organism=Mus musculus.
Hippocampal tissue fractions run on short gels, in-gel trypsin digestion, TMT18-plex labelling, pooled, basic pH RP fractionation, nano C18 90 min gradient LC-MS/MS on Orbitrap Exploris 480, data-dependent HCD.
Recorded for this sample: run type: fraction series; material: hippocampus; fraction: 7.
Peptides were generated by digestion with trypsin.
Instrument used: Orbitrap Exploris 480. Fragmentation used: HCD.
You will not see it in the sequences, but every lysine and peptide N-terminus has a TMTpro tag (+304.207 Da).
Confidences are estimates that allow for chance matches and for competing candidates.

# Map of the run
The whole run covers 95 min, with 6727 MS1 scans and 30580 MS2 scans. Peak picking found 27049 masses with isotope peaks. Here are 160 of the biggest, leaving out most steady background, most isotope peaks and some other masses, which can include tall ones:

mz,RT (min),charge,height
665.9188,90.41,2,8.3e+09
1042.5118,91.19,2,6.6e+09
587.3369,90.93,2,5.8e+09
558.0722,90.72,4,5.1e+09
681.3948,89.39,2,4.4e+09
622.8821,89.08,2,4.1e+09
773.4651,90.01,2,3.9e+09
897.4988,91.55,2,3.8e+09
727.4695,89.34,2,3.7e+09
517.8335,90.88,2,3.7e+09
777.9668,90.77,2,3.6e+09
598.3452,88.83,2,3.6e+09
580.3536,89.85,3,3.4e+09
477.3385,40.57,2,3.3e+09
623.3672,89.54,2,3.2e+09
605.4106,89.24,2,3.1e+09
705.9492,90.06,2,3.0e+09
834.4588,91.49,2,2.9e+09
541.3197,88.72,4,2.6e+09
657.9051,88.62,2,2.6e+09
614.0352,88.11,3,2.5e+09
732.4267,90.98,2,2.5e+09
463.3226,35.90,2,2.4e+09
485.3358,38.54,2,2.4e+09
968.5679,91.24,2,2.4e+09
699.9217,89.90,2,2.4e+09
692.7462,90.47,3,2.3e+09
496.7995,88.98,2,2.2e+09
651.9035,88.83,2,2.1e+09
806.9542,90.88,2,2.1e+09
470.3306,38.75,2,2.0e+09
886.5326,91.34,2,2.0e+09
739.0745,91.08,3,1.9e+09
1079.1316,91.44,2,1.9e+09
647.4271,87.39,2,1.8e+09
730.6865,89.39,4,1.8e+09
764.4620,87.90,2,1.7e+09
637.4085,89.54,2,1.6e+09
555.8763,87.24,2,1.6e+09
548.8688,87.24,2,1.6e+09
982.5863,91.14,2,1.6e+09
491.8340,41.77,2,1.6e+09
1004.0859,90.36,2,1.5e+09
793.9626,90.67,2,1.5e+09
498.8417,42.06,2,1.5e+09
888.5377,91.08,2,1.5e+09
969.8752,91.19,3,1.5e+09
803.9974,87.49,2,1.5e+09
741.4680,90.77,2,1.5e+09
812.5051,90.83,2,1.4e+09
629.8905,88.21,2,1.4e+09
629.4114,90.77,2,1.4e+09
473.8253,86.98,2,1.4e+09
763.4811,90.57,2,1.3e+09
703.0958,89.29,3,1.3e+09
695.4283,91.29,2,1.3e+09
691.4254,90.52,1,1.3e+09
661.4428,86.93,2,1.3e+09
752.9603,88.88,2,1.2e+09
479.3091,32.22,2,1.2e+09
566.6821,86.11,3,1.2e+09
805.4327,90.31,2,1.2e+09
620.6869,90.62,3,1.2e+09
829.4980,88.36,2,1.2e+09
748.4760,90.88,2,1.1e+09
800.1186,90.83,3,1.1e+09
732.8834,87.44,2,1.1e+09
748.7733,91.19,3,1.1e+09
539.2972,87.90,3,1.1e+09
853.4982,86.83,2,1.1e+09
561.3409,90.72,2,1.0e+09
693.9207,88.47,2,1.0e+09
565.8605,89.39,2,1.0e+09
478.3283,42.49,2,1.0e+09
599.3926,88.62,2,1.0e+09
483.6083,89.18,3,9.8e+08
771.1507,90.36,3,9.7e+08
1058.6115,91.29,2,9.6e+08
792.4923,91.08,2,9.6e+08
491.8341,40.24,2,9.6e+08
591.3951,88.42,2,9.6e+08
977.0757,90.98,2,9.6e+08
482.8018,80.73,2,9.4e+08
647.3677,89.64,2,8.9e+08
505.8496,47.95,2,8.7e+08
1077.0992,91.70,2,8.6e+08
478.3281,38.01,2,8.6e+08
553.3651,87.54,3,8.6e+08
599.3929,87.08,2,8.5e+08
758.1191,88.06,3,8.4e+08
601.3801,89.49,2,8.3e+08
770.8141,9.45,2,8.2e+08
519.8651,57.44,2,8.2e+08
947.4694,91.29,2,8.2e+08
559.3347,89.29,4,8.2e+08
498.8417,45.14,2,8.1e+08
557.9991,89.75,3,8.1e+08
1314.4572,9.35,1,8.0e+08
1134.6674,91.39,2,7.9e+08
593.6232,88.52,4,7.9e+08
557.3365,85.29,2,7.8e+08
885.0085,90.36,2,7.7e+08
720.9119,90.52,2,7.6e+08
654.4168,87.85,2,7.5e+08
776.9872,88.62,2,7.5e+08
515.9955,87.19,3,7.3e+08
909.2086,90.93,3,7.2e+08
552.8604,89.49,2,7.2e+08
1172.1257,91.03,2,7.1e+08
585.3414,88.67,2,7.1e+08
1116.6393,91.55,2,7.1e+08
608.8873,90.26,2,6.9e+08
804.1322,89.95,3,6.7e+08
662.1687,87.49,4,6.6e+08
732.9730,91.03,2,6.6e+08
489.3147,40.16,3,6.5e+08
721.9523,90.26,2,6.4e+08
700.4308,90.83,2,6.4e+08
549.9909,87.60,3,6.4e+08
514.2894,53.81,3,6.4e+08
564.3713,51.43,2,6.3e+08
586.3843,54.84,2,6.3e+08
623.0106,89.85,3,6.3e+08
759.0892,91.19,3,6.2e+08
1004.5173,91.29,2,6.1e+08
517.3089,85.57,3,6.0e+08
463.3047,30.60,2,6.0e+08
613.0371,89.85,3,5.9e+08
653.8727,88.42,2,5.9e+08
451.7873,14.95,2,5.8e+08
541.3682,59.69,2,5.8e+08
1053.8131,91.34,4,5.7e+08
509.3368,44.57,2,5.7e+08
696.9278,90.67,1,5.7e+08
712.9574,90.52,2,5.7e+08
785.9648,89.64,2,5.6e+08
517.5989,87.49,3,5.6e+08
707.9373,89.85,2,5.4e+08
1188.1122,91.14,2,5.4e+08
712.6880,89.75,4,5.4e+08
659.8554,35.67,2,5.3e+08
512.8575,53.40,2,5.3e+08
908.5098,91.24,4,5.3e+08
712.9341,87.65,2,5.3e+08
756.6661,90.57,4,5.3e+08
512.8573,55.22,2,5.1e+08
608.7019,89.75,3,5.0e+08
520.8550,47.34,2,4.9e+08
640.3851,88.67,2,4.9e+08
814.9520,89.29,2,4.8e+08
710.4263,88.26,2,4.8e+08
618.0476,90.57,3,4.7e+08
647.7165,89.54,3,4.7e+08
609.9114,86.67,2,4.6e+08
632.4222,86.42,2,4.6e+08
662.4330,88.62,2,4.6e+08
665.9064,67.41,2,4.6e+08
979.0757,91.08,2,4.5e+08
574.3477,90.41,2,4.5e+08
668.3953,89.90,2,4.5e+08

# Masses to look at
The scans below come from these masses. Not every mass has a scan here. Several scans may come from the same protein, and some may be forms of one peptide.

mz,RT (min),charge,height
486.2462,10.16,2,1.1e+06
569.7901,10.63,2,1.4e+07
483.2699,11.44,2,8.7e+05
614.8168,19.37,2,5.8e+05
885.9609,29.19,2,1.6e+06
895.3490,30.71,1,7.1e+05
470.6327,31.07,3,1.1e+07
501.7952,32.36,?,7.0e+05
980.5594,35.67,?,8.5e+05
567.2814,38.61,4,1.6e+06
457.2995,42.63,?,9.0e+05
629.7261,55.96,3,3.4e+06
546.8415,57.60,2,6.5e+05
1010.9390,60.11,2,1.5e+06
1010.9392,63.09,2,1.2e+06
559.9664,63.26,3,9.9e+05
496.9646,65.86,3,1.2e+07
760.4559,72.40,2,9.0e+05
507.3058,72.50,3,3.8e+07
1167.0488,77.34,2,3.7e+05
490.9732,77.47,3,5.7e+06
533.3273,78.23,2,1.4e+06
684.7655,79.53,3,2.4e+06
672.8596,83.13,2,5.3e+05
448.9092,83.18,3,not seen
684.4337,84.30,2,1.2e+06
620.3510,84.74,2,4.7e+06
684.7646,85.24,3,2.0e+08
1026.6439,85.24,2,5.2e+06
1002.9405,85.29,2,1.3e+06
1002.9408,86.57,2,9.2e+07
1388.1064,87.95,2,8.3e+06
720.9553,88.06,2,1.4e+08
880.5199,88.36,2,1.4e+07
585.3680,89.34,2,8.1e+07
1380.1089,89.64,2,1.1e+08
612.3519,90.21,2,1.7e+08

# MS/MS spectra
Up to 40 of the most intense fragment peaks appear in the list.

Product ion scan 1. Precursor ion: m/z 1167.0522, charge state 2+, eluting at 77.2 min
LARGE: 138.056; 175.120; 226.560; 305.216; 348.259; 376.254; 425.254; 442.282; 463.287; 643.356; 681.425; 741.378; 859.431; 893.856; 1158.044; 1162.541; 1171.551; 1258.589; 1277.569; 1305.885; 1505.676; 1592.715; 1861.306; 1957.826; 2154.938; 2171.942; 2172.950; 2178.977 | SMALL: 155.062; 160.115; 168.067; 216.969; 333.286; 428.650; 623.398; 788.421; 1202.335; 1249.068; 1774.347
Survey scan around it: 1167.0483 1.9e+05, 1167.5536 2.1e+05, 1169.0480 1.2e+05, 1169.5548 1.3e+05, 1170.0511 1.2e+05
Annotated peaks:
| m/z | ion |
|---|---|
| 175.120 | y1 +R |
| 442.282 | y4 +PVA |
| 643.356 | y6 +NS |
| 859.431 | y8 +SE |
| 1162.541 | y11 +SSE |
| 1277.569 | y12 +D |
| 1505.676 | y14 +VE |
| 1592.715 | y15 +S |
| 1957.826 | y18 +SYD |
| 376.254 | b1 +A |
| 463.287 | b2 +S |
| 741.378 | b4 +YD |
| 1171.551 | b8 |
| 1258.589 | b9 +S |
| 425.254 | y4-NH3 |
| 348.259 | a1 |
| 1158.044 | precursor-H2O^2 |
| 305.216 | cleaved tag |
Ranking:
- ASYDSVEDSSESENSPVAR	firm, 99%
From: Protein piccolo (Pclo, Q9QYX7)

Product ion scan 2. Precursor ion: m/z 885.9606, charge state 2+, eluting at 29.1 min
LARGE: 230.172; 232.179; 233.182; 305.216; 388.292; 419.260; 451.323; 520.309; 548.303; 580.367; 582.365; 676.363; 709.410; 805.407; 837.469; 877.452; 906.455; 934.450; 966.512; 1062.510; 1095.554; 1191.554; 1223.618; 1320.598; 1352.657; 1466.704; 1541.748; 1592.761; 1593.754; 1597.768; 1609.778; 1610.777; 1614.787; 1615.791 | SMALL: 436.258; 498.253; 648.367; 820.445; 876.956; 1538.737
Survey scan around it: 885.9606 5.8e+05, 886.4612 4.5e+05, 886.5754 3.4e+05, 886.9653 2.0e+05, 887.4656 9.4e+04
Annotated peaks:
| m/z | ion |
|---|---|
| 451.323 | y1 +K |
| 580.367 | y2 +E |
| 709.410 | y3 +E |
| 837.469 | y4 +Q |
| 966.512 | y5 +E |
| 1095.554 | y6 +E |
| 1223.618 | y7 +Q |
| 1352.657 | y8 +E |
| 419.260 | b1 +N |
| 548.303 | b2 +E |
| 676.363 | b3 +Q |
| 805.407 | b4 +E |
| 934.450 | b5 +E |
| 1062.510 | b6 +Q |
| 1191.554 | b7 +E |
| 1320.598 | b8 +E |
| 820.445 | y4-NH3 |
| 520.309 | a2 |
| 648.367 | a3 |
| 906.455 | a5 |
| 876.956 | precursor-H2O^2 |
| 877.452 | precursor-NH3^2 |
| 305.216 | cleaved tag |
Ranking:
- NEQEEQEEK	firm, 99%
From: Phosphatase and actin regulator 1 (Phactr1, Q2M3X8)

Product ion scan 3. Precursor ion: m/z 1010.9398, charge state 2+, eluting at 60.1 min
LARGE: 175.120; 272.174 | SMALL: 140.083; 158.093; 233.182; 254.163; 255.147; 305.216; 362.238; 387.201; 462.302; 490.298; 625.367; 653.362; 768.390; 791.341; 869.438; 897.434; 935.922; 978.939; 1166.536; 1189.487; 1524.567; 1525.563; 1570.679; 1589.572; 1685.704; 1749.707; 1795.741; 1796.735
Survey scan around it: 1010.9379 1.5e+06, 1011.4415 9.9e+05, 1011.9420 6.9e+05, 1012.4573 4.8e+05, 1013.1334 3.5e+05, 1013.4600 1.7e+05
Annotated peaks:
| m/z | ion |
|---|---|
| 175.120 | y1 +R |
| 272.174 | y2 +P |
| 387.201 | y3 +D |
| 791.341 | y7 |
| 362.238 | b1 +G |
| 490.298 | b2 +Q |
| 653.362 | b3 +Y |
| 768.390 | b4 +D |
| 897.434 | b5 +E |
| 1749.707 | b13 |
| 158.093 | y1-NH3 |
| 254.163 | y2-H2O |
| 255.147 | y2-NH3 |
| 1189.487 | y11-CH4SO |
| 1166.536 | b8-CH4SO |
| 1570.679 | b12-CH4SO |
| 1685.704 | b13-CH4SO |
| 462.302 | a2 |
| 625.367 | a3 |
| 869.438 | a5 |
| 978.939 | precursor-CH4SO^2 |
| 305.216 | cleaved tag |
Ranking:
- GQYDEM(+15.99)GESMADDPR	firm, 98%
From: Protein piccolo (Pclo, Q9QYX7)

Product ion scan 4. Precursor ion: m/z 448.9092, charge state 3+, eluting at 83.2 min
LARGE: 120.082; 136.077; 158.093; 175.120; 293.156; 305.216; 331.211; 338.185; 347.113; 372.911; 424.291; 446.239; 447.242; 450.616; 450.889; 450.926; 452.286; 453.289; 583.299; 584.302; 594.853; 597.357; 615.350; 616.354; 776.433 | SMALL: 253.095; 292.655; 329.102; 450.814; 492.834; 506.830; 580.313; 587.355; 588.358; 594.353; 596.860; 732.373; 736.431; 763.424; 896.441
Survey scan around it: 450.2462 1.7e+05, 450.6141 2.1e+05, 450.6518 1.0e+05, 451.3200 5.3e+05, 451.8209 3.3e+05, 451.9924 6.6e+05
Annotated peaks:
| m/z | ion |
|---|---|
| 175.120 | y1 +R |
| 331.211 | y3 +GV |
| 446.239 | y4 +D |
| 583.299 | y5 +H |
| 452.286 | b1 +F |
| 615.350 | b2 +Y |
| 158.093 | y1-NH3 |
| 424.291 | a1 |
| 587.355 | a2 |
| 120.082 | imm(F) |
| 136.077 | imm(Y) |
| 305.216 | cleaved tag |
Ranking:
- FYFHDGVR	firm, 99%
From: Importin-5 (Ipo5, Q8BKC5)

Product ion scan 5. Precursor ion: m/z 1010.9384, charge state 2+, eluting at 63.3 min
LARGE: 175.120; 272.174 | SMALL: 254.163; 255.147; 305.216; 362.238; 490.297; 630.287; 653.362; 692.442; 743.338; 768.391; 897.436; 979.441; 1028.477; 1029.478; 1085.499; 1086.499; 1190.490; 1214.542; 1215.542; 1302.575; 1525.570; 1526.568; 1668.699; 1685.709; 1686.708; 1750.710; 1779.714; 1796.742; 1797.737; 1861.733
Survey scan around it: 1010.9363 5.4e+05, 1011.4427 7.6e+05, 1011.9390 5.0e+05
Same precursor as scan 3, but 3 min later. A modification may sit on another residue here, which would move the fragments between the two sites. The peaks in common include that scan's b1, b2, b3, b4, b5, y1 and y2.
Annotated peaks:
| m/z | ion |
|---|---|
| 175.120 | y1 +R |
| 272.174 | y2 +P |
| 362.238 | b1 +G |
| 490.297 | b2 +Q |
| 653.362 | b3 +Y |
| 768.391 | b4 +D |
| 897.436 | b5 +E |
| 1028.477 | b6 +M |
| 1085.499 | b7 +G |
| 1214.542 | b8 +E |
| 254.163 | y2-H2O |
| 255.147 | y2-NH3 |
| 743.338 | y7-CH4SO |
| 1685.709 | b13-CH4SO |
| 305.216 | cleaved tag |
| 1029.478 | b6 isotope |
| 1086.499 | b7 isotope |
| 1215.542 | b8 isotope |
Ranking:
- GQYDEMGESM(+15.99)ADDPR	firm, 99%
From: Protein piccolo (Pclo, Q9QYX7)

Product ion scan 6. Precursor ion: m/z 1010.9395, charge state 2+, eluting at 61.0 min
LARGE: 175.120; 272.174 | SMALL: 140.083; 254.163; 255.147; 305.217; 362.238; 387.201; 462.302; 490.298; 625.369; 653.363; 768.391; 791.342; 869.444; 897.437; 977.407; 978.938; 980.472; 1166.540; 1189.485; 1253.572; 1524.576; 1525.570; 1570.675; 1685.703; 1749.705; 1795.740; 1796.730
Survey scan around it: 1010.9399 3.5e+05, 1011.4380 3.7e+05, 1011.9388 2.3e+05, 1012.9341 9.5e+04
Same precursor as scan 3. The peaks in common include that scan's b3, b4, b5, b13, y1, y2, y3 and y7.
Annotated peaks:
| m/z | ion |
|---|---|
| 175.120 | y1 +R |
| 272.174 | y2 +P |
| 387.201 | y3 +D |
| 791.342 | y7 |
| 977.407 | y9 +GE |
| 362.238 | b1 +G |
| 490.298 | b2 +Q |
| 653.363 | b3 +Y |
| 768.391 | b4 +D |
| 897.437 | b5 +E |
| 1749.705 | b13 |
| 254.163 | y2-H2O |
| 255.147 | y2-NH3 |
| 1189.485 | y11-CH4SO |
| 980.472 | b6-CH4SO |
| 1166.540 | b8-CH4SO |
| 1253.572 | b9-CH4SO |
| 1570.675 | b12-CH4SO |
| 1685.703 | b13-CH4SO |
| 462.302 | a2 |
| 625.369 | a3 |
| 869.444 | a5 |
| 978.938 | precursor-CH4SO^2 |
| 305.217 | cleaved tag |
Ranking:
- GQYDEM(+15.99)GESMADDPR	firm, 99%
From: Protein piccolo (Pclo, Q9QYX7)

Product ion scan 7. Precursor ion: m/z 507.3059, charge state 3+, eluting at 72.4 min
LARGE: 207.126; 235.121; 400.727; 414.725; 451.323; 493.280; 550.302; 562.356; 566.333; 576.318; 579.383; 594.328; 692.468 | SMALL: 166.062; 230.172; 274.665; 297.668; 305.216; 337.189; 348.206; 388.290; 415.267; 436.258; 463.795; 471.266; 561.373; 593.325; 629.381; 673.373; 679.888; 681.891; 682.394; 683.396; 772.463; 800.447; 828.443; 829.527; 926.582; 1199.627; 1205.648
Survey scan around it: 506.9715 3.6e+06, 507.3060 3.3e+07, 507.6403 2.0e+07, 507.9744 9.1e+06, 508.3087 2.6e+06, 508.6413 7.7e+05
Annotated peaks:
| m/z | ion |
|---|---|
| 451.323 | y1 +K |
| 579.383 | y2 +Q |
| 692.468 | y3 +L |
| 829.527 | y4 +H |
| 415.267 | y4^2 |
| 926.582 | y5 +P |
| 463.795 | y5^2 |
| 436.258 | b1 +M |
| 493.280 | b2 +G |
| 594.328 | b3 +T |
| 828.443 | b5 +PH |
| 414.725 | b5^2 |
| 471.266 | b6^2 +L |
| 561.373 | y2-H2O |
| 562.356 | y2-NH3 |
| 576.318 | b3-H2O |
| 673.373 | b4-H2O |
| 566.333 | a3 |
| 800.447 | a5 |
| 207.126 | internal PH-CO |
| 235.121 | internal PH |
| 348.206 | internal PHL |
| 305.216 | cleaved tag |
Ranking:
- MGTPHLQK	firm, 99%
From: Dynamin-2 (Dnm2, P39054) (or a close relative)

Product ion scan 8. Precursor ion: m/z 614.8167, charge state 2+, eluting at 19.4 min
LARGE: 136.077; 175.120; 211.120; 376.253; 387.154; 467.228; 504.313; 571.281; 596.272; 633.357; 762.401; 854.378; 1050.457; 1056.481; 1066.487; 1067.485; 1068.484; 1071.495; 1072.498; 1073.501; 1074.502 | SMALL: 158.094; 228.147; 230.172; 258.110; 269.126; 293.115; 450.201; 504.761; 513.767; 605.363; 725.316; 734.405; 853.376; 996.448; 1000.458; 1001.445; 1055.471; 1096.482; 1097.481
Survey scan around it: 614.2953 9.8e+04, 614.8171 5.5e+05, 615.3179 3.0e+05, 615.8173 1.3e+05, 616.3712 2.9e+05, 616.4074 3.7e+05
Annotated peaks:
| m/z | ion |
|---|---|
| 175.120 | y1 +R |
| 467.228 | y3 +YE |
| 596.272 | y4 +E |
| 725.316 | y5 +E |
| 853.376 | y6 +Q |
| 376.253 | b1 +A |
| 504.313 | b2 +Q |
| 633.357 | b3 +E |
| 762.401 | b4 +E |
| 158.094 | y1-NH3 |
| 450.201 | y3-NH3 |
| 605.363 | a3 |
| 734.405 | a4 |
| 387.154 | internal QEE |
| 136.077 | imm(Y) |
Ranking:
- AQEEYER	firm, 99%
From: Thyroid transcription factor 1-associated protein 26 (Ccdc59, Q8R2N0) (or a close relative)

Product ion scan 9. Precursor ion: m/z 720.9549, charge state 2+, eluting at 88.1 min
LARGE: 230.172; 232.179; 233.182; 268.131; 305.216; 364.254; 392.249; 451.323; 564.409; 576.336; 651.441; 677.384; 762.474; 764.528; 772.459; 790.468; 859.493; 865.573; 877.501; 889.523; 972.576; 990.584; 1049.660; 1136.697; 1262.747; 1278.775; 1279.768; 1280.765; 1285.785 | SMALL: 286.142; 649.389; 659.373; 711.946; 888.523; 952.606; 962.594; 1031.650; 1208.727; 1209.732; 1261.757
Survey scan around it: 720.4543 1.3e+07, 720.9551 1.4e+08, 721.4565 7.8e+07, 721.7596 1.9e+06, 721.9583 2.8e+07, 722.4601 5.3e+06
Annotated peaks:
| m/z | ion |
|---|---|
| 451.323 | y1 +K |
| 564.409 | y2 +L |
| 651.441 | y3 +S |
| 764.528 | y4 +I |
| 865.573 | y5 +T |
| 952.606 | y6 +S |
| 1049.660 | y7 +P |
| 392.249 | b1 +S |
| 576.336 | b3 +PS |
| 677.384 | b4 +T |
| 790.468 | b5 +I |
| 877.501 | b6 +S |
| 990.584 | b7 +L |
| 1031.650 | y7-H2O |
| 659.373 | b4-H2O |
| 772.459 | b5-H2O |
| 859.493 | b6-H2O |
| 972.576 | b7-H2O |
| 364.254 | a1 |
| 649.389 | a4 |
| 762.474 | a5 |
| 962.594 | a7 |
| 711.946 | precursor-H2O^2 |
| 268.131 | internal PST-H2O |
| 286.142 | internal PST |
| 305.216 | cleaved tag |
Ranking:
- SPSTISLK	firm, 99%
From: Protein piccolo (Pclo, Q9QYX7)

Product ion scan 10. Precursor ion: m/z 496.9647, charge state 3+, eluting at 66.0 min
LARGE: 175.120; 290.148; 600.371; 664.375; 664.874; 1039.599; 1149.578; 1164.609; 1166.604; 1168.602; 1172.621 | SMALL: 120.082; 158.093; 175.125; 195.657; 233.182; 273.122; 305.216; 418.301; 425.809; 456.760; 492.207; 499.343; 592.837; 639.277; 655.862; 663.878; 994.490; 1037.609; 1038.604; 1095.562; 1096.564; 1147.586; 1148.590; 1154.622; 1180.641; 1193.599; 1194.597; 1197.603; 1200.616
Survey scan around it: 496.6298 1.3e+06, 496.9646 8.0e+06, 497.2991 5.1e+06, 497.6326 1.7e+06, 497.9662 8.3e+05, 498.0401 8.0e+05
Annotated peaks:
| m/z | ion |
|---|---|
| 175.120 | y1 +R |
| 290.148 | y2 +D |
| 492.207 | y4 +SD |
| 639.277 | y5 +F |
| 418.301 | b1 +I |
| 425.809 | b2^2 +K |
| 499.343 | b3^2 +F |
| 600.371 | b5^2 +SD |
| 158.093 | y1-NH3 |
| 273.122 | y2-NH3 |
| 120.082 | imm(F) |
| 305.216 | cleaved tag |
Ranking:
- IKFSDDR	firm, 99%
From: Putative RNA-binding protein Luc7-like 2 (Luc7l2, Q7TNC4)

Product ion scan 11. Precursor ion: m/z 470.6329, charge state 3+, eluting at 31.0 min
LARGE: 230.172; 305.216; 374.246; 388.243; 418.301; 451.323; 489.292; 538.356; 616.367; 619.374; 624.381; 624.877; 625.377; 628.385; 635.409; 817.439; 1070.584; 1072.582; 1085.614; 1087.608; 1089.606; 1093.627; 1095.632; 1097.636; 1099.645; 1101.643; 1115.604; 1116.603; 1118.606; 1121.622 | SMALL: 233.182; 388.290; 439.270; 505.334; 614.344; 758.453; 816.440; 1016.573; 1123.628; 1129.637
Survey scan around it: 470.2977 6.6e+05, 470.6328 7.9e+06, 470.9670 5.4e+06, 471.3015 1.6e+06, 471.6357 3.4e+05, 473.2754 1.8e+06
Annotated peaks:
| m/z | ion |
|---|---|
| 451.323 | y1 +K |
| 538.356 | y2 +S |
| 635.409 | y3 +P |
| 418.301 | b1 +L |
| 505.334 | b2 +S |
| 619.374 | b3 +N |
| 388.243 | b4^2 +R |
| 758.453 | b4-NH3 |
| 305.216 | cleaved tag |
Ranking:
- LSNRPSK	firm, 99%
From: Phosphatase and actin regulator 1 (Phactr1, Q2M3X8)

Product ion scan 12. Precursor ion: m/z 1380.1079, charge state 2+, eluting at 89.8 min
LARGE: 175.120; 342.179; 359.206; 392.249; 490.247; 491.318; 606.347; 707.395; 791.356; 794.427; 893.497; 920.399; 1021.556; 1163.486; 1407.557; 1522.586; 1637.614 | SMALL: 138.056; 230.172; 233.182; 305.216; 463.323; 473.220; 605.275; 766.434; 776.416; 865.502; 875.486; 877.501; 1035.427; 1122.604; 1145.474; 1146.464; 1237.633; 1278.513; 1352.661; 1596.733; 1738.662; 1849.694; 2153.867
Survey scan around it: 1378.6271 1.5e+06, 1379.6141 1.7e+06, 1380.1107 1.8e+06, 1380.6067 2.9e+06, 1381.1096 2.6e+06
Annotated peaks:
| m/z | ion |
|---|---|
| 175.120 | y1 +R |
| 359.206 | y3 +PS |
| 490.247 | y4 +M |
| 605.275 | y5 +D |
| 791.356 | y6 +W |
| 920.399 | y7 +E |
| 1035.427 | y8 +D |
| 1163.486 | y9 +Q |
| 1278.513 | y10 +D |
| 1407.557 | y11 +E |
| 1522.586 | y12 +D |
| 1637.614 | y13 +D |
| 1738.662 | y14 +T |
| 2153.867 | y18 |
| 392.249 | b1 +S |
| 491.318 | b2 +V |
| 606.347 | b3 +D |
| 707.395 | b4 +T |
| 794.427 | b5 +S |
| 893.497 | b6 +V |
| 1021.556 | b7 +Q |
| 1122.604 | b8 +T |
| 1237.633 | b9 +D |
| 1352.661 | b10 +D |
| 1596.733 | b12 +ED |
| 342.179 | y3-NH3 |
| 473.220 | y4-NH3 |
| 1145.474 | y9-H2O |
| 1146.464 | y9-NH3 |
| 1849.694 | y15-NH3 |
| 776.416 | b5-H2O |
| 875.486 | b6-H2O |
| 463.323 | a2 |
| 766.434 | a5 |
| 865.502 | a6 |
| 305.216 | cleaved tag |
Ranking:
- SVDTSVQTDDEDQDEWDMPSR	firm, 99%
From: Protein piccolo (Pclo, Q9QYX7)

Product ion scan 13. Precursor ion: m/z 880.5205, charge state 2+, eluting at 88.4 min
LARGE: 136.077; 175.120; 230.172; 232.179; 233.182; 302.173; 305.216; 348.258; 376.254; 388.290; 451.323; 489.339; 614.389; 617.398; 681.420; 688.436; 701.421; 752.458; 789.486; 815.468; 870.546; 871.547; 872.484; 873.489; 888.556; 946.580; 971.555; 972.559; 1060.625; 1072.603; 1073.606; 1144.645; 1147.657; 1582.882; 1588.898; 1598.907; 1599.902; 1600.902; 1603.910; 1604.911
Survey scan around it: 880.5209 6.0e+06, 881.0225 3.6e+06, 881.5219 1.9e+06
Annotated peaks:
| m/z | ion |
|---|---|
| 451.323 | y1 +K |
| 614.389 | y2 +Y |
| 701.421 | y3 +S |
| 815.468 | y4 +N |
| 872.484 | y5 +G |
| 971.555 | y6 +V |
| 1072.603 | y7 +T |
| 376.254 | b1 +A |
| 489.339 | b2 +L |
| 617.398 | b3 +Q |
| 688.436 | b4 +A |
| 789.486 | b5 +T |
| 888.556 | b6 +V |
| 870.546 | b6-H2O |
| 348.258 | a1 |
| 136.077 | imm(Y) |
| 305.216 | cleaved tag |
Ranking:
- ALQATVGNSYK	firm, 99%
From: Lysosome-associated membrane glycoprotein 1 (Lamp1, P11438)

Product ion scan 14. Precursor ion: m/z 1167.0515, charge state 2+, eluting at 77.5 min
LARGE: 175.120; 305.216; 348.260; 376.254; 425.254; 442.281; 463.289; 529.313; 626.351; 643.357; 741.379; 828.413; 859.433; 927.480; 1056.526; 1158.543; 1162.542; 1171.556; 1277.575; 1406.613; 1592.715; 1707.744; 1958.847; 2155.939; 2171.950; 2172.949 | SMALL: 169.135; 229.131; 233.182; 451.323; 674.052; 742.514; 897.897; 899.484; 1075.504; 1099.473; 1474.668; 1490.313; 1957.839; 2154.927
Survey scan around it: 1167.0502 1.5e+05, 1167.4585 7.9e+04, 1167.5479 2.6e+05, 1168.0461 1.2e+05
Same precursor as scan 1 and at about the same time. Shared peaks include scan 1's y1, y4, y6, y8, y11, y12, y15 and y18.
Annotated peaks:
| m/z | ion |
|---|---|
| 175.120 | y1 +R |
| 442.281 | y4 +PVA |
| 529.313 | y5 +S |
| 643.357 | y6 +N |
| 859.433 | y8 +SE |
| 1075.504 | y10 +SE |
| 1162.542 | y11 +S |
| 1277.575 | y12 +D |
| 1406.613 | y13 +E |
| 1592.715 | y15 +SV |
| 1707.744 | y16 +D |
| 1957.839 | y18 +SY |
| 376.254 | b1 +A |
| 463.289 | b2 +S |
| 626.351 | b3 +Y |
| 741.379 | b4 +D |
| 828.413 | b5 +S |
| 927.480 | b6 +V |
| 1056.526 | b7 +E |
| 1171.556 | b8 +D |
| 1474.668 | b11 +SSE |
| 229.131 | y2-NH3 |
| 425.254 | y4-NH3 |
| 348.260 | a1 |
| 899.484 | a6 |
| 1158.543 | precursor-NH3^2 |
| 305.216 | cleaved tag |
| 1958.847 | y18 isotope |
Ranking:
- ASYDSVEDSSESENSPVAR	firm, 99%
From: Protein piccolo (Pclo, Q9QYX7)

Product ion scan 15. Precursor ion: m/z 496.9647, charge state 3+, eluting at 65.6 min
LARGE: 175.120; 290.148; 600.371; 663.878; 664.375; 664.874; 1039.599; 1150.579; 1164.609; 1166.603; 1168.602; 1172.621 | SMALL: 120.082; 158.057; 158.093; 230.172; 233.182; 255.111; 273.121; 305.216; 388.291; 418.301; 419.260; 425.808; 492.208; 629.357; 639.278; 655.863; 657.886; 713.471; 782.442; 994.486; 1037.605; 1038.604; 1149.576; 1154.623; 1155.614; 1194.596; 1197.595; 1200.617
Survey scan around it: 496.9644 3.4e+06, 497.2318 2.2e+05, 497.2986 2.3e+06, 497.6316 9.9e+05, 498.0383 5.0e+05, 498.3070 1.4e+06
The same precursor as scan 10 and at about the same time. Recurring here: that scan's b1, b2^2, b5^2, y1, y2, y4 and y5.
Annotated peaks:
| m/z | ion |
|---|---|
| 175.120 | y1 +R |
| 290.148 | y2 +D |
| 492.208 | y4 +SD |
| 639.278 | y5 +F |
| 418.301 | b1 +I |
| 425.808 | b2^2 +K |
| 600.371 | b5^2 +FSD |
| 657.886 | b6^2 +D |
| 158.093 | y1-NH3 |
| 273.121 | y2-NH3 |
| 782.442 | internal KFSD |
| 120.082 | imm(F) |
| 305.216 | cleaved tag |
Ranking:
- IKFSDDR	firm, 99%
From: Putative RNA-binding protein Luc7-like 2 (Luc7l2, Q7TNC4)

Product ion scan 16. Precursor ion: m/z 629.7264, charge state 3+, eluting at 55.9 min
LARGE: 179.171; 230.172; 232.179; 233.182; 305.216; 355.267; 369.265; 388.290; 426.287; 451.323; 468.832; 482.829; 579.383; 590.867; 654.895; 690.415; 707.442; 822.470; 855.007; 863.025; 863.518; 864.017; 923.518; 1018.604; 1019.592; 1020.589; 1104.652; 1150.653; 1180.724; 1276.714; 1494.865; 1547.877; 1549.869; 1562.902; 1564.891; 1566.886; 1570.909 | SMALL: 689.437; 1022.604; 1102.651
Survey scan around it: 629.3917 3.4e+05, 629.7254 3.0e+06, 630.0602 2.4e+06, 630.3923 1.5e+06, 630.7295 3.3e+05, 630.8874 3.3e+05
Annotated peaks:
| m/z | ion |
|---|---|
| 451.323 | y1 +K |
| 579.383 | y2 +Q |
| 707.442 | y3 +Q |
| 822.470 | y4 +D |
| 923.518 | y5 +T |
| 1150.653 | y7 +NI |
| 369.265 | b1^2 +K |
| 426.287 | b2^2 +N |
| 482.829 | b3^2 +I |
| 1180.724 | b5 +TD |
| 590.867 | b5^2 |
| 654.895 | b6^2 +Q |
| 690.415 | y3-NH3 |
| 305.216 | cleaved tag |
Ranking:
- KNITDQQK	firm, 99%
From: Protein piccolo (Pclo, Q9QYX7)

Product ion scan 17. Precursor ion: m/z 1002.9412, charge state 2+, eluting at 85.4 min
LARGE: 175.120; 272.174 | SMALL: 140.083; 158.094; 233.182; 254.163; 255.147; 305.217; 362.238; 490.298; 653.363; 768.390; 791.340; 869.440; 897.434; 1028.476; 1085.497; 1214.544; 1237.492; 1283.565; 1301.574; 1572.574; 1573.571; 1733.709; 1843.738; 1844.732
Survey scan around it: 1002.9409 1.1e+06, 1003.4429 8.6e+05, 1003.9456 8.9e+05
Compared with scan 5, this peptide measures about 15.99 Da lighter. The peaks in common include scan 5's b3, b4, b5, b6, b7, b8, y1 and y2.
Annotated peaks:
| m/z | ion |
|---|---|
| 175.120 | y1 +R |
| 272.174 | y2 +P |
| 791.340 | y7 |
| 1237.492 | y11 |
| 362.238 | b1 +G |
| 490.298 | b2 +Q |
| 653.363 | b3 +Y |
| 768.390 | b4 +D |
| 897.434 | b5 +E |
| 1028.476 | b6 +M |
| 1085.497 | b7 +G |
| 1214.544 | b8 +E |
| 1301.574 | b9 +S |
| 1733.709 | b13 |
| 158.094 | y1-NH3 |
| 254.163 | y2-H2O |
| 255.147 | y2-NH3 |
| 1283.565 | b9-H2O |
| 869.440 | a5 |
| 305.217 | cleaved tag |
Ranking:
- GQYDEMGESMADDPR	firm, 99%
From: Protein piccolo (Pclo, Q9QYX7)

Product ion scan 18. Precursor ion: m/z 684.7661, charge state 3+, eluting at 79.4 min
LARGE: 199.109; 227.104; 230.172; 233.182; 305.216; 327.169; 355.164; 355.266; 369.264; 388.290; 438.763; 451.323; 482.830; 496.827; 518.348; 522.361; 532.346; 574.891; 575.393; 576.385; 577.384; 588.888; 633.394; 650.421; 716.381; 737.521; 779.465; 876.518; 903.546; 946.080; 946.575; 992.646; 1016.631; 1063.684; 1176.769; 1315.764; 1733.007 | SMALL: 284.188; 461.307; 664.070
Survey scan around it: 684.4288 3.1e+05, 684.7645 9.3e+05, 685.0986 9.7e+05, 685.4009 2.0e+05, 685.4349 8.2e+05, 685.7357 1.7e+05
Annotated peaks:
| m/z | ion |
|---|---|
| 451.323 | y1 +K |
| 522.361 | y2 +A |
| 650.421 | y3 +Q |
| 779.465 | y4 +E |
| 876.518 | y5 +P |
| 438.763 | y5^2 |
| 1315.764 | y10 |
| 737.521 | b1 +K |
| 369.264 | b1^2 |
| 461.307 | b3^2 +PS |
| 992.646 | b4 +A |
| 496.827 | b4^2 |
| 1063.684 | b5 +A |
| 532.346 | b5^2 |
| 1176.769 | b6 +L |
| 588.888 | b6^2 |
| 633.394 | y3-NH3 |
| 199.109 | internal PE-CO |
| 227.104 | internal PE |
| 327.169 | internal PSAA |
| 355.164 | internal PEQ |
| 305.216 | cleaved tag |
Ranking:
- KPSAALPEQAK	firm, 99%
From: Protein piccolo (Pclo, Q9QYX7)

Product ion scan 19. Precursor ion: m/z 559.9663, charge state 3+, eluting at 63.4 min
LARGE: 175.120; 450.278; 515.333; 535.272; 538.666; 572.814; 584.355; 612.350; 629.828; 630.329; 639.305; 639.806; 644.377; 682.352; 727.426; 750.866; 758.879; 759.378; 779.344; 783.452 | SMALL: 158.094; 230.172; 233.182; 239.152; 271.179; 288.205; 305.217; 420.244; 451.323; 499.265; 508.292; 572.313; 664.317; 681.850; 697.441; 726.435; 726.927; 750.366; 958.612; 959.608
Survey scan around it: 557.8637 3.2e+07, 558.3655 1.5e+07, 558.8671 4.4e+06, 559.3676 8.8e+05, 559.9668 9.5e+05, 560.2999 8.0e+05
Annotated peaks:
| m/z | ion |
|---|---|
| 175.120 | y1 +R |
| 288.205 | y2 +I |
| 515.333 | y4 +NI |
| 644.377 | y5 +E |
| 450.278 | y7^2 +VR |
| 572.313 | y9^2 +ED |
| 629.828 | y10^2 +D |
| 420.244 | b1 +D |
| 535.272 | b2 +D |
| 664.317 | b3 +E |
| 779.344 | b4 +D |
| 639.305 | b8^2 |
| 158.094 | y1-NH3 |
| 271.179 | y2-NH3 |
| 783.452 | y6-NH3 |
| 499.265 | internal VREN |
| 305.217 | cleaved tag |
| 630.329 | y10^2 isotope |
| 639.806 | b8^2 isotope |
Ranking:
- DDEDVRENIIR	firm, 99%
From: Cadherin-8 (Cdh8, P97291)

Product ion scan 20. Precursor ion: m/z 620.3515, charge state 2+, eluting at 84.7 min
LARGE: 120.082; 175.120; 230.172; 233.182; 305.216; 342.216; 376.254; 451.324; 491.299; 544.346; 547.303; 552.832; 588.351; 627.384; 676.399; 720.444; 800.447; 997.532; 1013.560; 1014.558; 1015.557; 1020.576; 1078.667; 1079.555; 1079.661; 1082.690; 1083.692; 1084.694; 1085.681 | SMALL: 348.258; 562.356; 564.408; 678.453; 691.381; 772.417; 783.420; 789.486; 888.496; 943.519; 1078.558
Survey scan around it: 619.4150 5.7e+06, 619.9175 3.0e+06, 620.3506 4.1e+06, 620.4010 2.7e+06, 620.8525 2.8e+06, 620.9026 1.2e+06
Annotated peaks:
| m/z | ion |
|---|---|
| 175.120 | y1 +R |
| 376.254 | b1 +A |
| 544.346 | b3 +PA |
| 691.381 | b4 +M(+15.99) |
| 800.447 | y7-CH4SO |
| 348.258 | a1 |
| 120.082 | imm(F) |
| 305.216 | cleaved tag |
Ranking:
- APAM(+15.99)FNIR	good, 90%
From: Small ribosomal subunit protein eS1 (Rps3a, P97351)

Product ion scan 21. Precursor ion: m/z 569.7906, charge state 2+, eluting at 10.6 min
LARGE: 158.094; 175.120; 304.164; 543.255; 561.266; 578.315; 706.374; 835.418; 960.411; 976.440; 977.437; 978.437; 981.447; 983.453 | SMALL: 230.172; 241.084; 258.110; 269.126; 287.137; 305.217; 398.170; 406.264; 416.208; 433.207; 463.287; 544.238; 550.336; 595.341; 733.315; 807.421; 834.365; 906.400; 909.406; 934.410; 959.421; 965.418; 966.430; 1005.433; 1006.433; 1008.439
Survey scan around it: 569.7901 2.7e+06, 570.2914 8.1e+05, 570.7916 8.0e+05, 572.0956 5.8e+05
Annotated peaks:
| m/z | ion |
|---|---|
| 175.120 | y1 +R |
| 304.164 | y2 +E |
| 433.207 | y3 +E |
| 561.266 | y4 +Q |
| 733.315 | y6 +GD |
| 406.264 | b1 +T |
| 463.287 | b2 +G |
| 578.315 | b3 +D |
| 706.374 | b4 +Q |
| 835.418 | b5 +E |
| 158.094 | y1-NH3 |
| 287.137 | y2-NH3 |
| 543.255 | y4-H2O |
| 544.238 | y4-NH3 |
| 807.421 | a5 |
| 258.110 | internal QE |
| 305.217 | cleaved tag |
Ranking:
- TGDQEER	firm, 99%
From: Myeloid leukemia factor 2 (Mlf2, Q99KX1)

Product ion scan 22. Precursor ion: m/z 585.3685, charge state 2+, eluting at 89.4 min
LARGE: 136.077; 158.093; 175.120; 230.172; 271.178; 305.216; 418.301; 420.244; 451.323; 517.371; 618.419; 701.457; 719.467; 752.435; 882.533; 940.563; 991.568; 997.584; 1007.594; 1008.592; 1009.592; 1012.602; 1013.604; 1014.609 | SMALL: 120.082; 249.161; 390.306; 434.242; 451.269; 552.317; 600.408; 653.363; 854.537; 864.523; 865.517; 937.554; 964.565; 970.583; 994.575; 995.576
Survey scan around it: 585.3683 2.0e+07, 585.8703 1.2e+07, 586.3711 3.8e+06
Annotated peaks:
| m/z | ion |
|---|---|
| 175.120 | y1 +R |
| 451.269 | y3 +YI |
| 552.317 | y4 +T |
| 653.363 | y5 +T |
| 752.435 | y6 +V |
| 418.301 | b1 +I |
| 517.371 | b2 +V |
| 618.419 | b3 +T |
| 719.467 | b4 +T |
| 882.533 | b5 +Y |
| 158.093 | y1-NH3 |
| 271.178 | y2-NH3 |
| 434.242 | y3-NH3 |
| 600.408 | b3-H2O |
| 701.457 | b4-H2O |
| 864.523 | b5-H2O |
| 390.306 | a1 |
| 854.537 | a5 |
| 136.077 | imm(Y) |
| 305.216 | cleaved tag |
Ranking:
- IVTTYIR	firm, 99%
From: Dynamin-2 (Dnm2, P39054)

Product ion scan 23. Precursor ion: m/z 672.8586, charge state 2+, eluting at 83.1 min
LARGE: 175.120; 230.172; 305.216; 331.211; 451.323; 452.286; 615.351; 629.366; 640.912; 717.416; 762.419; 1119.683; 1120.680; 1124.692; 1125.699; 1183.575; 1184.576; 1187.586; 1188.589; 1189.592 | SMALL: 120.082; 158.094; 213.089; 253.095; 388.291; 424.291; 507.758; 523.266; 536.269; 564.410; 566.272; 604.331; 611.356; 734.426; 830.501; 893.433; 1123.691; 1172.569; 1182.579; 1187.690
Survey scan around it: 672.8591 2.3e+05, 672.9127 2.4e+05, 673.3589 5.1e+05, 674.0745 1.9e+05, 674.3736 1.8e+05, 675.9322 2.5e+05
The same neutral mass as scan 4, at another charge and at about the same time. The peaks in common include scan 4's b1, b2, y1 and y3.
Annotated peaks:
| m/z | ion |
|---|---|
| 175.120 | y1 +R |
| 331.211 | y3 +GV |
| 893.433 | y7 |
| 452.286 | b1 +F |
| 615.351 | b2 +Y |
| 762.419 | b3 +F |
| 507.758 | b5^2 +HD |
| 536.269 | b6^2 +G |
| 158.094 | y1-NH3 |
| 566.272 | y5-NH3 |
| 424.291 | a1 |
| 734.426 | a3 |
| 120.082 | imm(F) |
| 305.216 | cleaved tag |
Ranking:
- FYFHDGVR	firm, 99%
From: Importin-5 (Ipo5, Q8BKC5)

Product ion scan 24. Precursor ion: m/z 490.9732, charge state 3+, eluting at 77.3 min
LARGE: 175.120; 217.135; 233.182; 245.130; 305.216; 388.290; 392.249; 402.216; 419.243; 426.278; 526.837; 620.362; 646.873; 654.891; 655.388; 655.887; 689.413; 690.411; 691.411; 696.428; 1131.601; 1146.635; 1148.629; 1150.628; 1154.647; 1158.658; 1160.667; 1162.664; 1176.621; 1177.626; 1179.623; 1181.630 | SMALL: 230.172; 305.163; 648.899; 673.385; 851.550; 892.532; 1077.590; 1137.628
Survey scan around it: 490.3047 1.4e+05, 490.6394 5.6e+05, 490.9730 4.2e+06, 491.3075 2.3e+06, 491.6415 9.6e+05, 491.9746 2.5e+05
Annotated peaks:
| m/z | ion |
|---|---|
| 175.120 | y1 +R |
| 419.243 | y3 +PF |
| 851.550 | y4 +K |
| 426.278 | y4^2 |
| 392.249 | b1 +S |
| 620.362 | b3 +ID |
| 526.837 | b4^2 +K |
| 648.899 | b6^2 +PF |
| 305.163 | y2-NH3 |
| 402.216 | y3-NH3 |
| 305.216 | cleaved tag |
Ranking:
- SIDKPFR	good, 95%
From: HBS1-like protein (Hbs1l, Q69ZS7)

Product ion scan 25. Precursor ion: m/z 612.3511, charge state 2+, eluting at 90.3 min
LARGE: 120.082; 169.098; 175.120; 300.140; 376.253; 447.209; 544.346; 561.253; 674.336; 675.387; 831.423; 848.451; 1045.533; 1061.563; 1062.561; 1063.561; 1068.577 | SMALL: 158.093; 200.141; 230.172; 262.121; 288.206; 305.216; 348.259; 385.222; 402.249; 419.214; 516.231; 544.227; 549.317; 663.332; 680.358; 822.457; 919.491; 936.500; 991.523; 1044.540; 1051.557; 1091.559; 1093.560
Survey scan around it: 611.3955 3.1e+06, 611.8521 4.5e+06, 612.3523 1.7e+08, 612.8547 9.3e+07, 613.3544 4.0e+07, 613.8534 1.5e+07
Relative to scan 20, the neutral mass is about 16.00 Da lighter. The peaks in common include that scan's b1, b3 and y1. Moved by the same mass: scan 20's b4 to 675.387.
Annotated peaks:
| m/z | ion |
|---|---|
| 175.120 | y1 +R |
| 288.206 | y2 +I |
| 402.249 | y3 +N |
| 549.317 | y4 +F |
| 680.358 | y5 +M |
| 848.451 | y7 +PA |
| 376.253 | b1 +A |
| 544.346 | b3 +PA |
| 675.387 | b4 +M |
| 822.457 | b5 +F |
| 936.500 | b6 +N |
| 158.093 | y1-NH3 |
| 385.222 | y3-NH3 |
| 663.332 | y5-NH3 |
| 831.423 | y7-NH3 |
| 348.259 | a1 |
| 300.140 | internal PAM |
| 447.209 | internal PAMF |
| 561.253 | internal PAMFN |
| 674.336 | internal PAMFNI |
| 120.082 | imm(F) |
| 305.216 | cleaved tag |
Ranking:
- APAMFNIR	firm, 99%
From: Small ribosomal subunit protein eS1 (Rps3a, P97351)

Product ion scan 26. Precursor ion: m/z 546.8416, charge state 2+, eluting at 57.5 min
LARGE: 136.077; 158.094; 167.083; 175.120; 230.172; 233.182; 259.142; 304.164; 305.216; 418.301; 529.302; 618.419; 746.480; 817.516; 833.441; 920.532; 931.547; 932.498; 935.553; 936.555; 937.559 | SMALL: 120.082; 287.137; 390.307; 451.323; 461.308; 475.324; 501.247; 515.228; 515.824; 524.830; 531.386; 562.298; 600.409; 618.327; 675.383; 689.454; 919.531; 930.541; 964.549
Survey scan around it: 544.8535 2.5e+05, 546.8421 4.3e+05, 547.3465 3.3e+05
Annotated peaks:
| m/z | ion |
|---|---|
| 175.120 | y1 +R |
| 562.298 | y6 |
| 675.383 | y7 +L |
| 418.301 | b1 +L |
| 531.386 | b2 +L |
| 618.419 | b3 +S |
| 689.454 | b4 +A |
| 746.480 | b5 +G |
| 817.516 | b6 +A |
| 158.094 | y1-NH3 |
| 259.142 | y2-NH3 |
| 600.409 | b3-H2O |
| 390.307 | a1 |
| 287.137 | internal SAGA |
| 305.216 | cleaved tag |
Ranking:
- LLSAGATR	firm, 99%
From: Ribose-phosphate pyrophosphokinase 1 (Prps1, Q9D7G0)

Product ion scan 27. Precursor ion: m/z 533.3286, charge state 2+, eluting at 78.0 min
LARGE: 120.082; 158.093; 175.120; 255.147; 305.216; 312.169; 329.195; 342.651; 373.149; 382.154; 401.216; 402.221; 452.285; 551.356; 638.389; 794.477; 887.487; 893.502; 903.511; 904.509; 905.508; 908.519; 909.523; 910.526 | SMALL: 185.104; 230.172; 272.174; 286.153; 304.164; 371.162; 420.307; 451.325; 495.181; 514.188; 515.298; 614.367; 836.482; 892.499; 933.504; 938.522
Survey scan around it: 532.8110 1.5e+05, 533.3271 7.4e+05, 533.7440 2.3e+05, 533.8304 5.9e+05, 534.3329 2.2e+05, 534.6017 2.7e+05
Annotated peaks:
| m/z | ion |
|---|---|
| 175.120 | y1 +R |
| 272.174 | y2 +P |
| 329.195 | y3 +G |
| 515.298 | y5 +SV |
| 614.367 | y6 +V |
| 452.285 | b1 +F |
| 551.356 | b2 +V |
| 638.389 | b3 +S |
| 794.477 | b5 +VG |
| 158.093 | y1-NH3 |
| 255.147 | y2-NH3 |
| 312.169 | y3-NH3 |
| 120.082 | imm(F) |
| 305.216 | cleaved tag |
Ranking:
- FVSVGPR	firm, 99%
From: Nuclear factor 1 A-type (Nfia, Q02780)

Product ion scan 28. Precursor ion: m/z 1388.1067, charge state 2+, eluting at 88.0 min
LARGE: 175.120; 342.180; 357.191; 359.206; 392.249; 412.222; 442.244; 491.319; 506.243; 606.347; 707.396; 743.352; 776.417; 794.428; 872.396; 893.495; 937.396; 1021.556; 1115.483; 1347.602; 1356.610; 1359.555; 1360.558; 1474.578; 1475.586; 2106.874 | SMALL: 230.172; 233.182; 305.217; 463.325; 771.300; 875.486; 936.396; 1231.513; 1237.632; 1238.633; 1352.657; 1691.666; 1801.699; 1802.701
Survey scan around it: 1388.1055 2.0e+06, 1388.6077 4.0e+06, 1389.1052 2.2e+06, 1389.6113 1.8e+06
Relative to scan 12, this peptide measures about 16.00 Da heavier. Recurring here: scan 12's b4, b5, b6, b7, b9, b10, y1 and y3. Moved by the same mass: that scan's y4 to 506.243, y7 to 936.396.
Annotated peaks:
| m/z | ion |
|---|---|
| 175.120 | y1 +R |
| 359.206 | y3 +PS |
| 506.243 | y4 +M(+15.99) |
| 936.396 | y7 +EWD |
| 392.249 | b1 +S |
| 491.319 | b2 +V |
| 606.347 | b3 +D |
| 707.396 | b4 +T |
| 794.428 | b5 +S |
| 893.495 | b6 +V |
| 1021.556 | b7 +Q |
| 1237.632 | b9 +TD |
| 1352.657 | b10 +D |
| 342.180 | y3-NH3 |
| 442.244 | y4-CH4SO |
| 743.352 | y6-CH4SO |
| 872.396 | y7-CH4SO |
| 1115.483 | y9-CH4SO |
| 1359.555 | y11-CH4SO |
| 1474.578 | y12-CH4SO |
| 776.417 | b5-H2O |
| 875.486 | b6-H2O |
| 463.325 | a2 |
| 305.217 | cleaved tag |
| 937.396 | y7 isotope |
| 1238.633 | b9 isotope |
| 1360.558 | y11-CH4SO isotope |
| 1475.586 | y12-CH4SO isotope |
Ranking:
- SVDTSVQTDDEDQDEWDM(+15.99)PSR	firm, 99%
From: Protein piccolo (Pclo, Q9QYX7)

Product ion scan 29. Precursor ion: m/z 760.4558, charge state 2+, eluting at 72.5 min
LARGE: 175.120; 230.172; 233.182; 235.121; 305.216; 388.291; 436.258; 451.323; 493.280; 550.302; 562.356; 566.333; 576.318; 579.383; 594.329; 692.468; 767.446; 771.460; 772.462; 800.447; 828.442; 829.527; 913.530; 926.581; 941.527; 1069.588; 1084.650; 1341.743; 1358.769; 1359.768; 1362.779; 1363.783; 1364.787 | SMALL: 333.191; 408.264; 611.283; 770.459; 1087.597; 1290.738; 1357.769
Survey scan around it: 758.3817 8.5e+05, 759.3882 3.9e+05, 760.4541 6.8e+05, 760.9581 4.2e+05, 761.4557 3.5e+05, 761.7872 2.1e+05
Same neutral mass as scan 7, at another charge and at about the same time. The peaks in common include scan 7's b2, b3, b5, y1, y2, y3, y4 and y5.
Annotated peaks:
| m/z | ion |
|---|---|
| 451.323 | y1 +K |
| 579.383 | y2 +Q |
| 692.468 | y3 +L |
| 829.527 | y4 +H |
| 926.581 | y5 +P |
| 1084.650 | y7 +GT |
| 436.258 | b1 +M |
| 493.280 | b2 +G |
| 594.329 | b3 +T |
| 828.442 | b5 +PH |
| 941.527 | b6 +L |
| 1069.588 | b7 +Q |
| 562.356 | y2-NH3 |
| 576.318 | b3-H2O |
| 408.264 | a1 |
| 566.333 | a3 |
| 800.447 | a5 |
| 913.530 | a6 |
| 235.121 | internal PH |
| 305.216 | cleaved tag |
Ranking:
- MGTPHLQK	firm, 99%
From: Dynamin-2 (Dnm2, P39054) (or a close relative)

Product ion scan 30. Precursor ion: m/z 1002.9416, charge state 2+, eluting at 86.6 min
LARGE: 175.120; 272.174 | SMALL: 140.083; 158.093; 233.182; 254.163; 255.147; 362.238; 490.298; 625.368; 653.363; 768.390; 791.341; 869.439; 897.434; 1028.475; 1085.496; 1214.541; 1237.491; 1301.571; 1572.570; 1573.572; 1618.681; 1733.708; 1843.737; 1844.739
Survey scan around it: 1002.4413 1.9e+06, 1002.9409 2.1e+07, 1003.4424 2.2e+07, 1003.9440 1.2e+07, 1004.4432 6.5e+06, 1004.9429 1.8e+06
Same precursor as scan 17. Recurring here: that scan's b7, b8, b9, b13, y1, y2, y7 and y11.
Annotated peaks:
| m/z | ion |
|---|---|
| 175.120 | y1 +R |
| 272.174 | y2 +P |
| 791.341 | y7 |
| 1237.491 | y11 |
| 362.238 | b1 +G |
| 490.298 | b2 +Q |
| 653.363 | b3 +Y |
| 768.390 | b4 +D |
| 897.434 | b5 +E |
| 1028.475 | b6 +M |
| 1085.496 | b7 +G |
| 1214.541 | b8 +E |
| 1301.571 | b9 +S |
| 1618.681 | b12 +MAD |
| 1733.708 | b13 +D |
| 158.093 | y1-NH3 |
| 254.163 | y2-H2O |
| 255.147 | y2-NH3 |
| 625.368 | a3 |
| 869.439 | a5 |
Ranking:
- GQYDEMGESMADDPR	firm, 99%
From: Protein piccolo (Pclo, Q9QYX7)

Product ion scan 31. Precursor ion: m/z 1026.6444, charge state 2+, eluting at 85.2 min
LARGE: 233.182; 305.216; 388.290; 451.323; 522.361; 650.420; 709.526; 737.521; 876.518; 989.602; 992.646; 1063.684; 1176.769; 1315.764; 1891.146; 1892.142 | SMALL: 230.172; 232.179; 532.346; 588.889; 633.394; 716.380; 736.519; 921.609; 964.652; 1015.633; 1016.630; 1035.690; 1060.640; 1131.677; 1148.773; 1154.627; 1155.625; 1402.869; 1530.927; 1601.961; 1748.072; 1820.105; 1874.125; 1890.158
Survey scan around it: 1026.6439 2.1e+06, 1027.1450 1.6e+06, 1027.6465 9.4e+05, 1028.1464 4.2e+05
Same neutral mass as scan 18, at another charge, but 6 min later. The peaks in common include that scan's b5^2, b6, b6^2, y1, y2, y3, y5 and y10.
Annotated peaks:
| m/z | ion |
|---|---|
| 451.323 | y1 +K |
| 522.361 | y2 +A |
| 650.420 | y3 +Q |
| 876.518 | y5 +PE |
| 989.602 | y6 +L |
| 1060.640 | y7 +A |
| 1131.677 | y8 +A |
| 1315.764 | y10 +PS |
| 737.521 | b1 +K |
| 921.609 | b3 +PS |
| 992.646 | b4 +A |
| 1063.684 | b5 +A |
| 532.346 | b5^2 |
| 1176.769 | b6 +L |
| 588.889 | b6^2 |
| 1402.869 | b8 +PE |
| 1530.927 | b9 +Q |
| 1601.961 | b10 +A |
| 633.394 | y3-NH3 |
| 709.526 | a1 |
| 964.652 | a4 |
| 1035.690 | a5 |
| 1148.773 | a6 |
| 305.216 | cleaved tag |
Ranking:
- KPSAALPEQAK	firm, 99%
From: Protein piccolo (Pclo, Q9QYX7)

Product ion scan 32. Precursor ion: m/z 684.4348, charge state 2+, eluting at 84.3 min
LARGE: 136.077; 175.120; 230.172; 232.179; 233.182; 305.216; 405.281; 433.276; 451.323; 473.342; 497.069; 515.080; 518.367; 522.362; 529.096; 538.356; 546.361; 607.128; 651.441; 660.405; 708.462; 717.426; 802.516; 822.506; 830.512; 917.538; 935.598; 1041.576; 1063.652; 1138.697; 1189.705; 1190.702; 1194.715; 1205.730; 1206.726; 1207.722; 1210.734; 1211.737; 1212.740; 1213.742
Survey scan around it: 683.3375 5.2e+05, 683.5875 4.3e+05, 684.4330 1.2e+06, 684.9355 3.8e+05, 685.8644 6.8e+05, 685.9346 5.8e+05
Annotated peaks:
| m/z | ion |
|---|---|
| 451.323 | y1 +K |
| 538.356 | y2 +S |
| 651.441 | y3 +L |
| 708.462 | y4 +G |
| 822.506 | y5 +N |
| 935.598 | y6 +L |
| 433.276 | b1 +Q |
| 546.361 | b2 +L |
| 660.405 | b3 +N |
| 717.426 | b4 +G |
| 830.512 | b5 +L |
| 917.538 | b6 +S |
| 405.281 | a1 |
| 518.367 | a2 |
| 802.516 | a5 |
| 305.216 | cleaved tag |
Ranking:
- QLNGLSK	firm, 99%
From: Polypeptide N-acetylgalactosaminyltransferase 17 (Galnt17, Q7TT15)

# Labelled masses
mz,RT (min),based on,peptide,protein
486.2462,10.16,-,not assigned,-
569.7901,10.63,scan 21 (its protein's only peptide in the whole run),TGDQEER,Mlf2 (rests on one peptide)
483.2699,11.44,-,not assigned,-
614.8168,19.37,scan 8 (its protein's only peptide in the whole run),AQEEYER,Ccdc59 (or a close relative) (rests on one peptide)
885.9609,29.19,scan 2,NEQEEQEEK,Phactr1
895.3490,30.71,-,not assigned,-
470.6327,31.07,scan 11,LSNRPSK,Phactr1
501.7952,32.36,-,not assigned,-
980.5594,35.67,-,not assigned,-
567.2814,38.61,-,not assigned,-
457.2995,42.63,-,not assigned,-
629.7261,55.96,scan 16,KNITDQQK,Pclo
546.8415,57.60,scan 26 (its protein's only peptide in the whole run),LLSAGATR,Prps1 (rests on one peptide)
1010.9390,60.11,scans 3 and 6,GQYDEM(+15.99)GESMADDPR,Pclo
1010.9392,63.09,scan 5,GQYDEMGESM(+15.99)ADDPR,Pclo
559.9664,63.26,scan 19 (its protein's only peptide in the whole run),DDEDVRENIIR,Cdh8 (rests on one peptide)
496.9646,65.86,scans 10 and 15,IKFSDDR,Luc7l2
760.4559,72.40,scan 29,MGTPHLQK,Dnm2 (or a close relative)
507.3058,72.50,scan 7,MGTPHLQK,Dnm2 (or a close relative)
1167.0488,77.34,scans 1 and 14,ASYDSVEDSSESENSPVAR,Pclo
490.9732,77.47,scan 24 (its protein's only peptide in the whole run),SIDKPFR,Hbs1l (rests on one peptide)
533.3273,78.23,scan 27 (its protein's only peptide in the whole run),FVSVGPR,Nfia (rests on one peptide)
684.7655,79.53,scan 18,KPSAALPEQAK,Pclo
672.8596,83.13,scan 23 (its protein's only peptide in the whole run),FYFHDGVR,Ipo5 (rests on one peptide)
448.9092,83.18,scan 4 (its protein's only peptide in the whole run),FYFHDGVR,Ipo5 (rests on one peptide)
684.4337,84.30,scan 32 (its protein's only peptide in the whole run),QLNGLSK,Galnt17 (rests on one peptide)
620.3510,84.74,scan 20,APAM(+15.99)FNIR,Rps3a
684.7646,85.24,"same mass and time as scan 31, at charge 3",KPSAALPEQAK,Pclo
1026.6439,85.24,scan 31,KPSAALPEQAK,Pclo
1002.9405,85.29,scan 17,GQYDEMGESMADDPR,Pclo
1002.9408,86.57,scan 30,GQYDEMGESMADDPR,Pclo
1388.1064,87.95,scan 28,SVDTSVQTDDEDQDEWDM(+15.99)PSR,Pclo
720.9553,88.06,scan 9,SPSTISLK,Pclo
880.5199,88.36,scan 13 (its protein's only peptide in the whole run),ALQATVGNSYK,Lamp1 (rests on one peptide)
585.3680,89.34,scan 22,IVTTYIR,Dnm2
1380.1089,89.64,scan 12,SVDTSVQTDDEDQDEWDMPSR,Pclo
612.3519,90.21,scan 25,APAMFNIR,Rps3a

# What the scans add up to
- Scans 1, 3, 5, 6, 9, 12, 14, 16, 17, 18, 28, 30 and 31: 6 peptides of Protein piccolo (Pclo, Q9QYX7). These scans cover residues 126-133, 679-689, 1443-1461, 3350-3364, 3396-3416 and 4175-4182 of its 5068 residues.
- Scans 2 and 11: 2 peptides of Phosphatase and actin regulator 1 (Phactr1, Q2M3X8). These scans cover residues 428-434 and 485-493 of its 580 residues.
- Scans 7, 22 and 29: 2 peptides of Dynamin-2 (Dnm2, P39054). These scans cover residues 272-279 and 459-465 of its 870 residues. 1 of the peptides could also come from a close relative.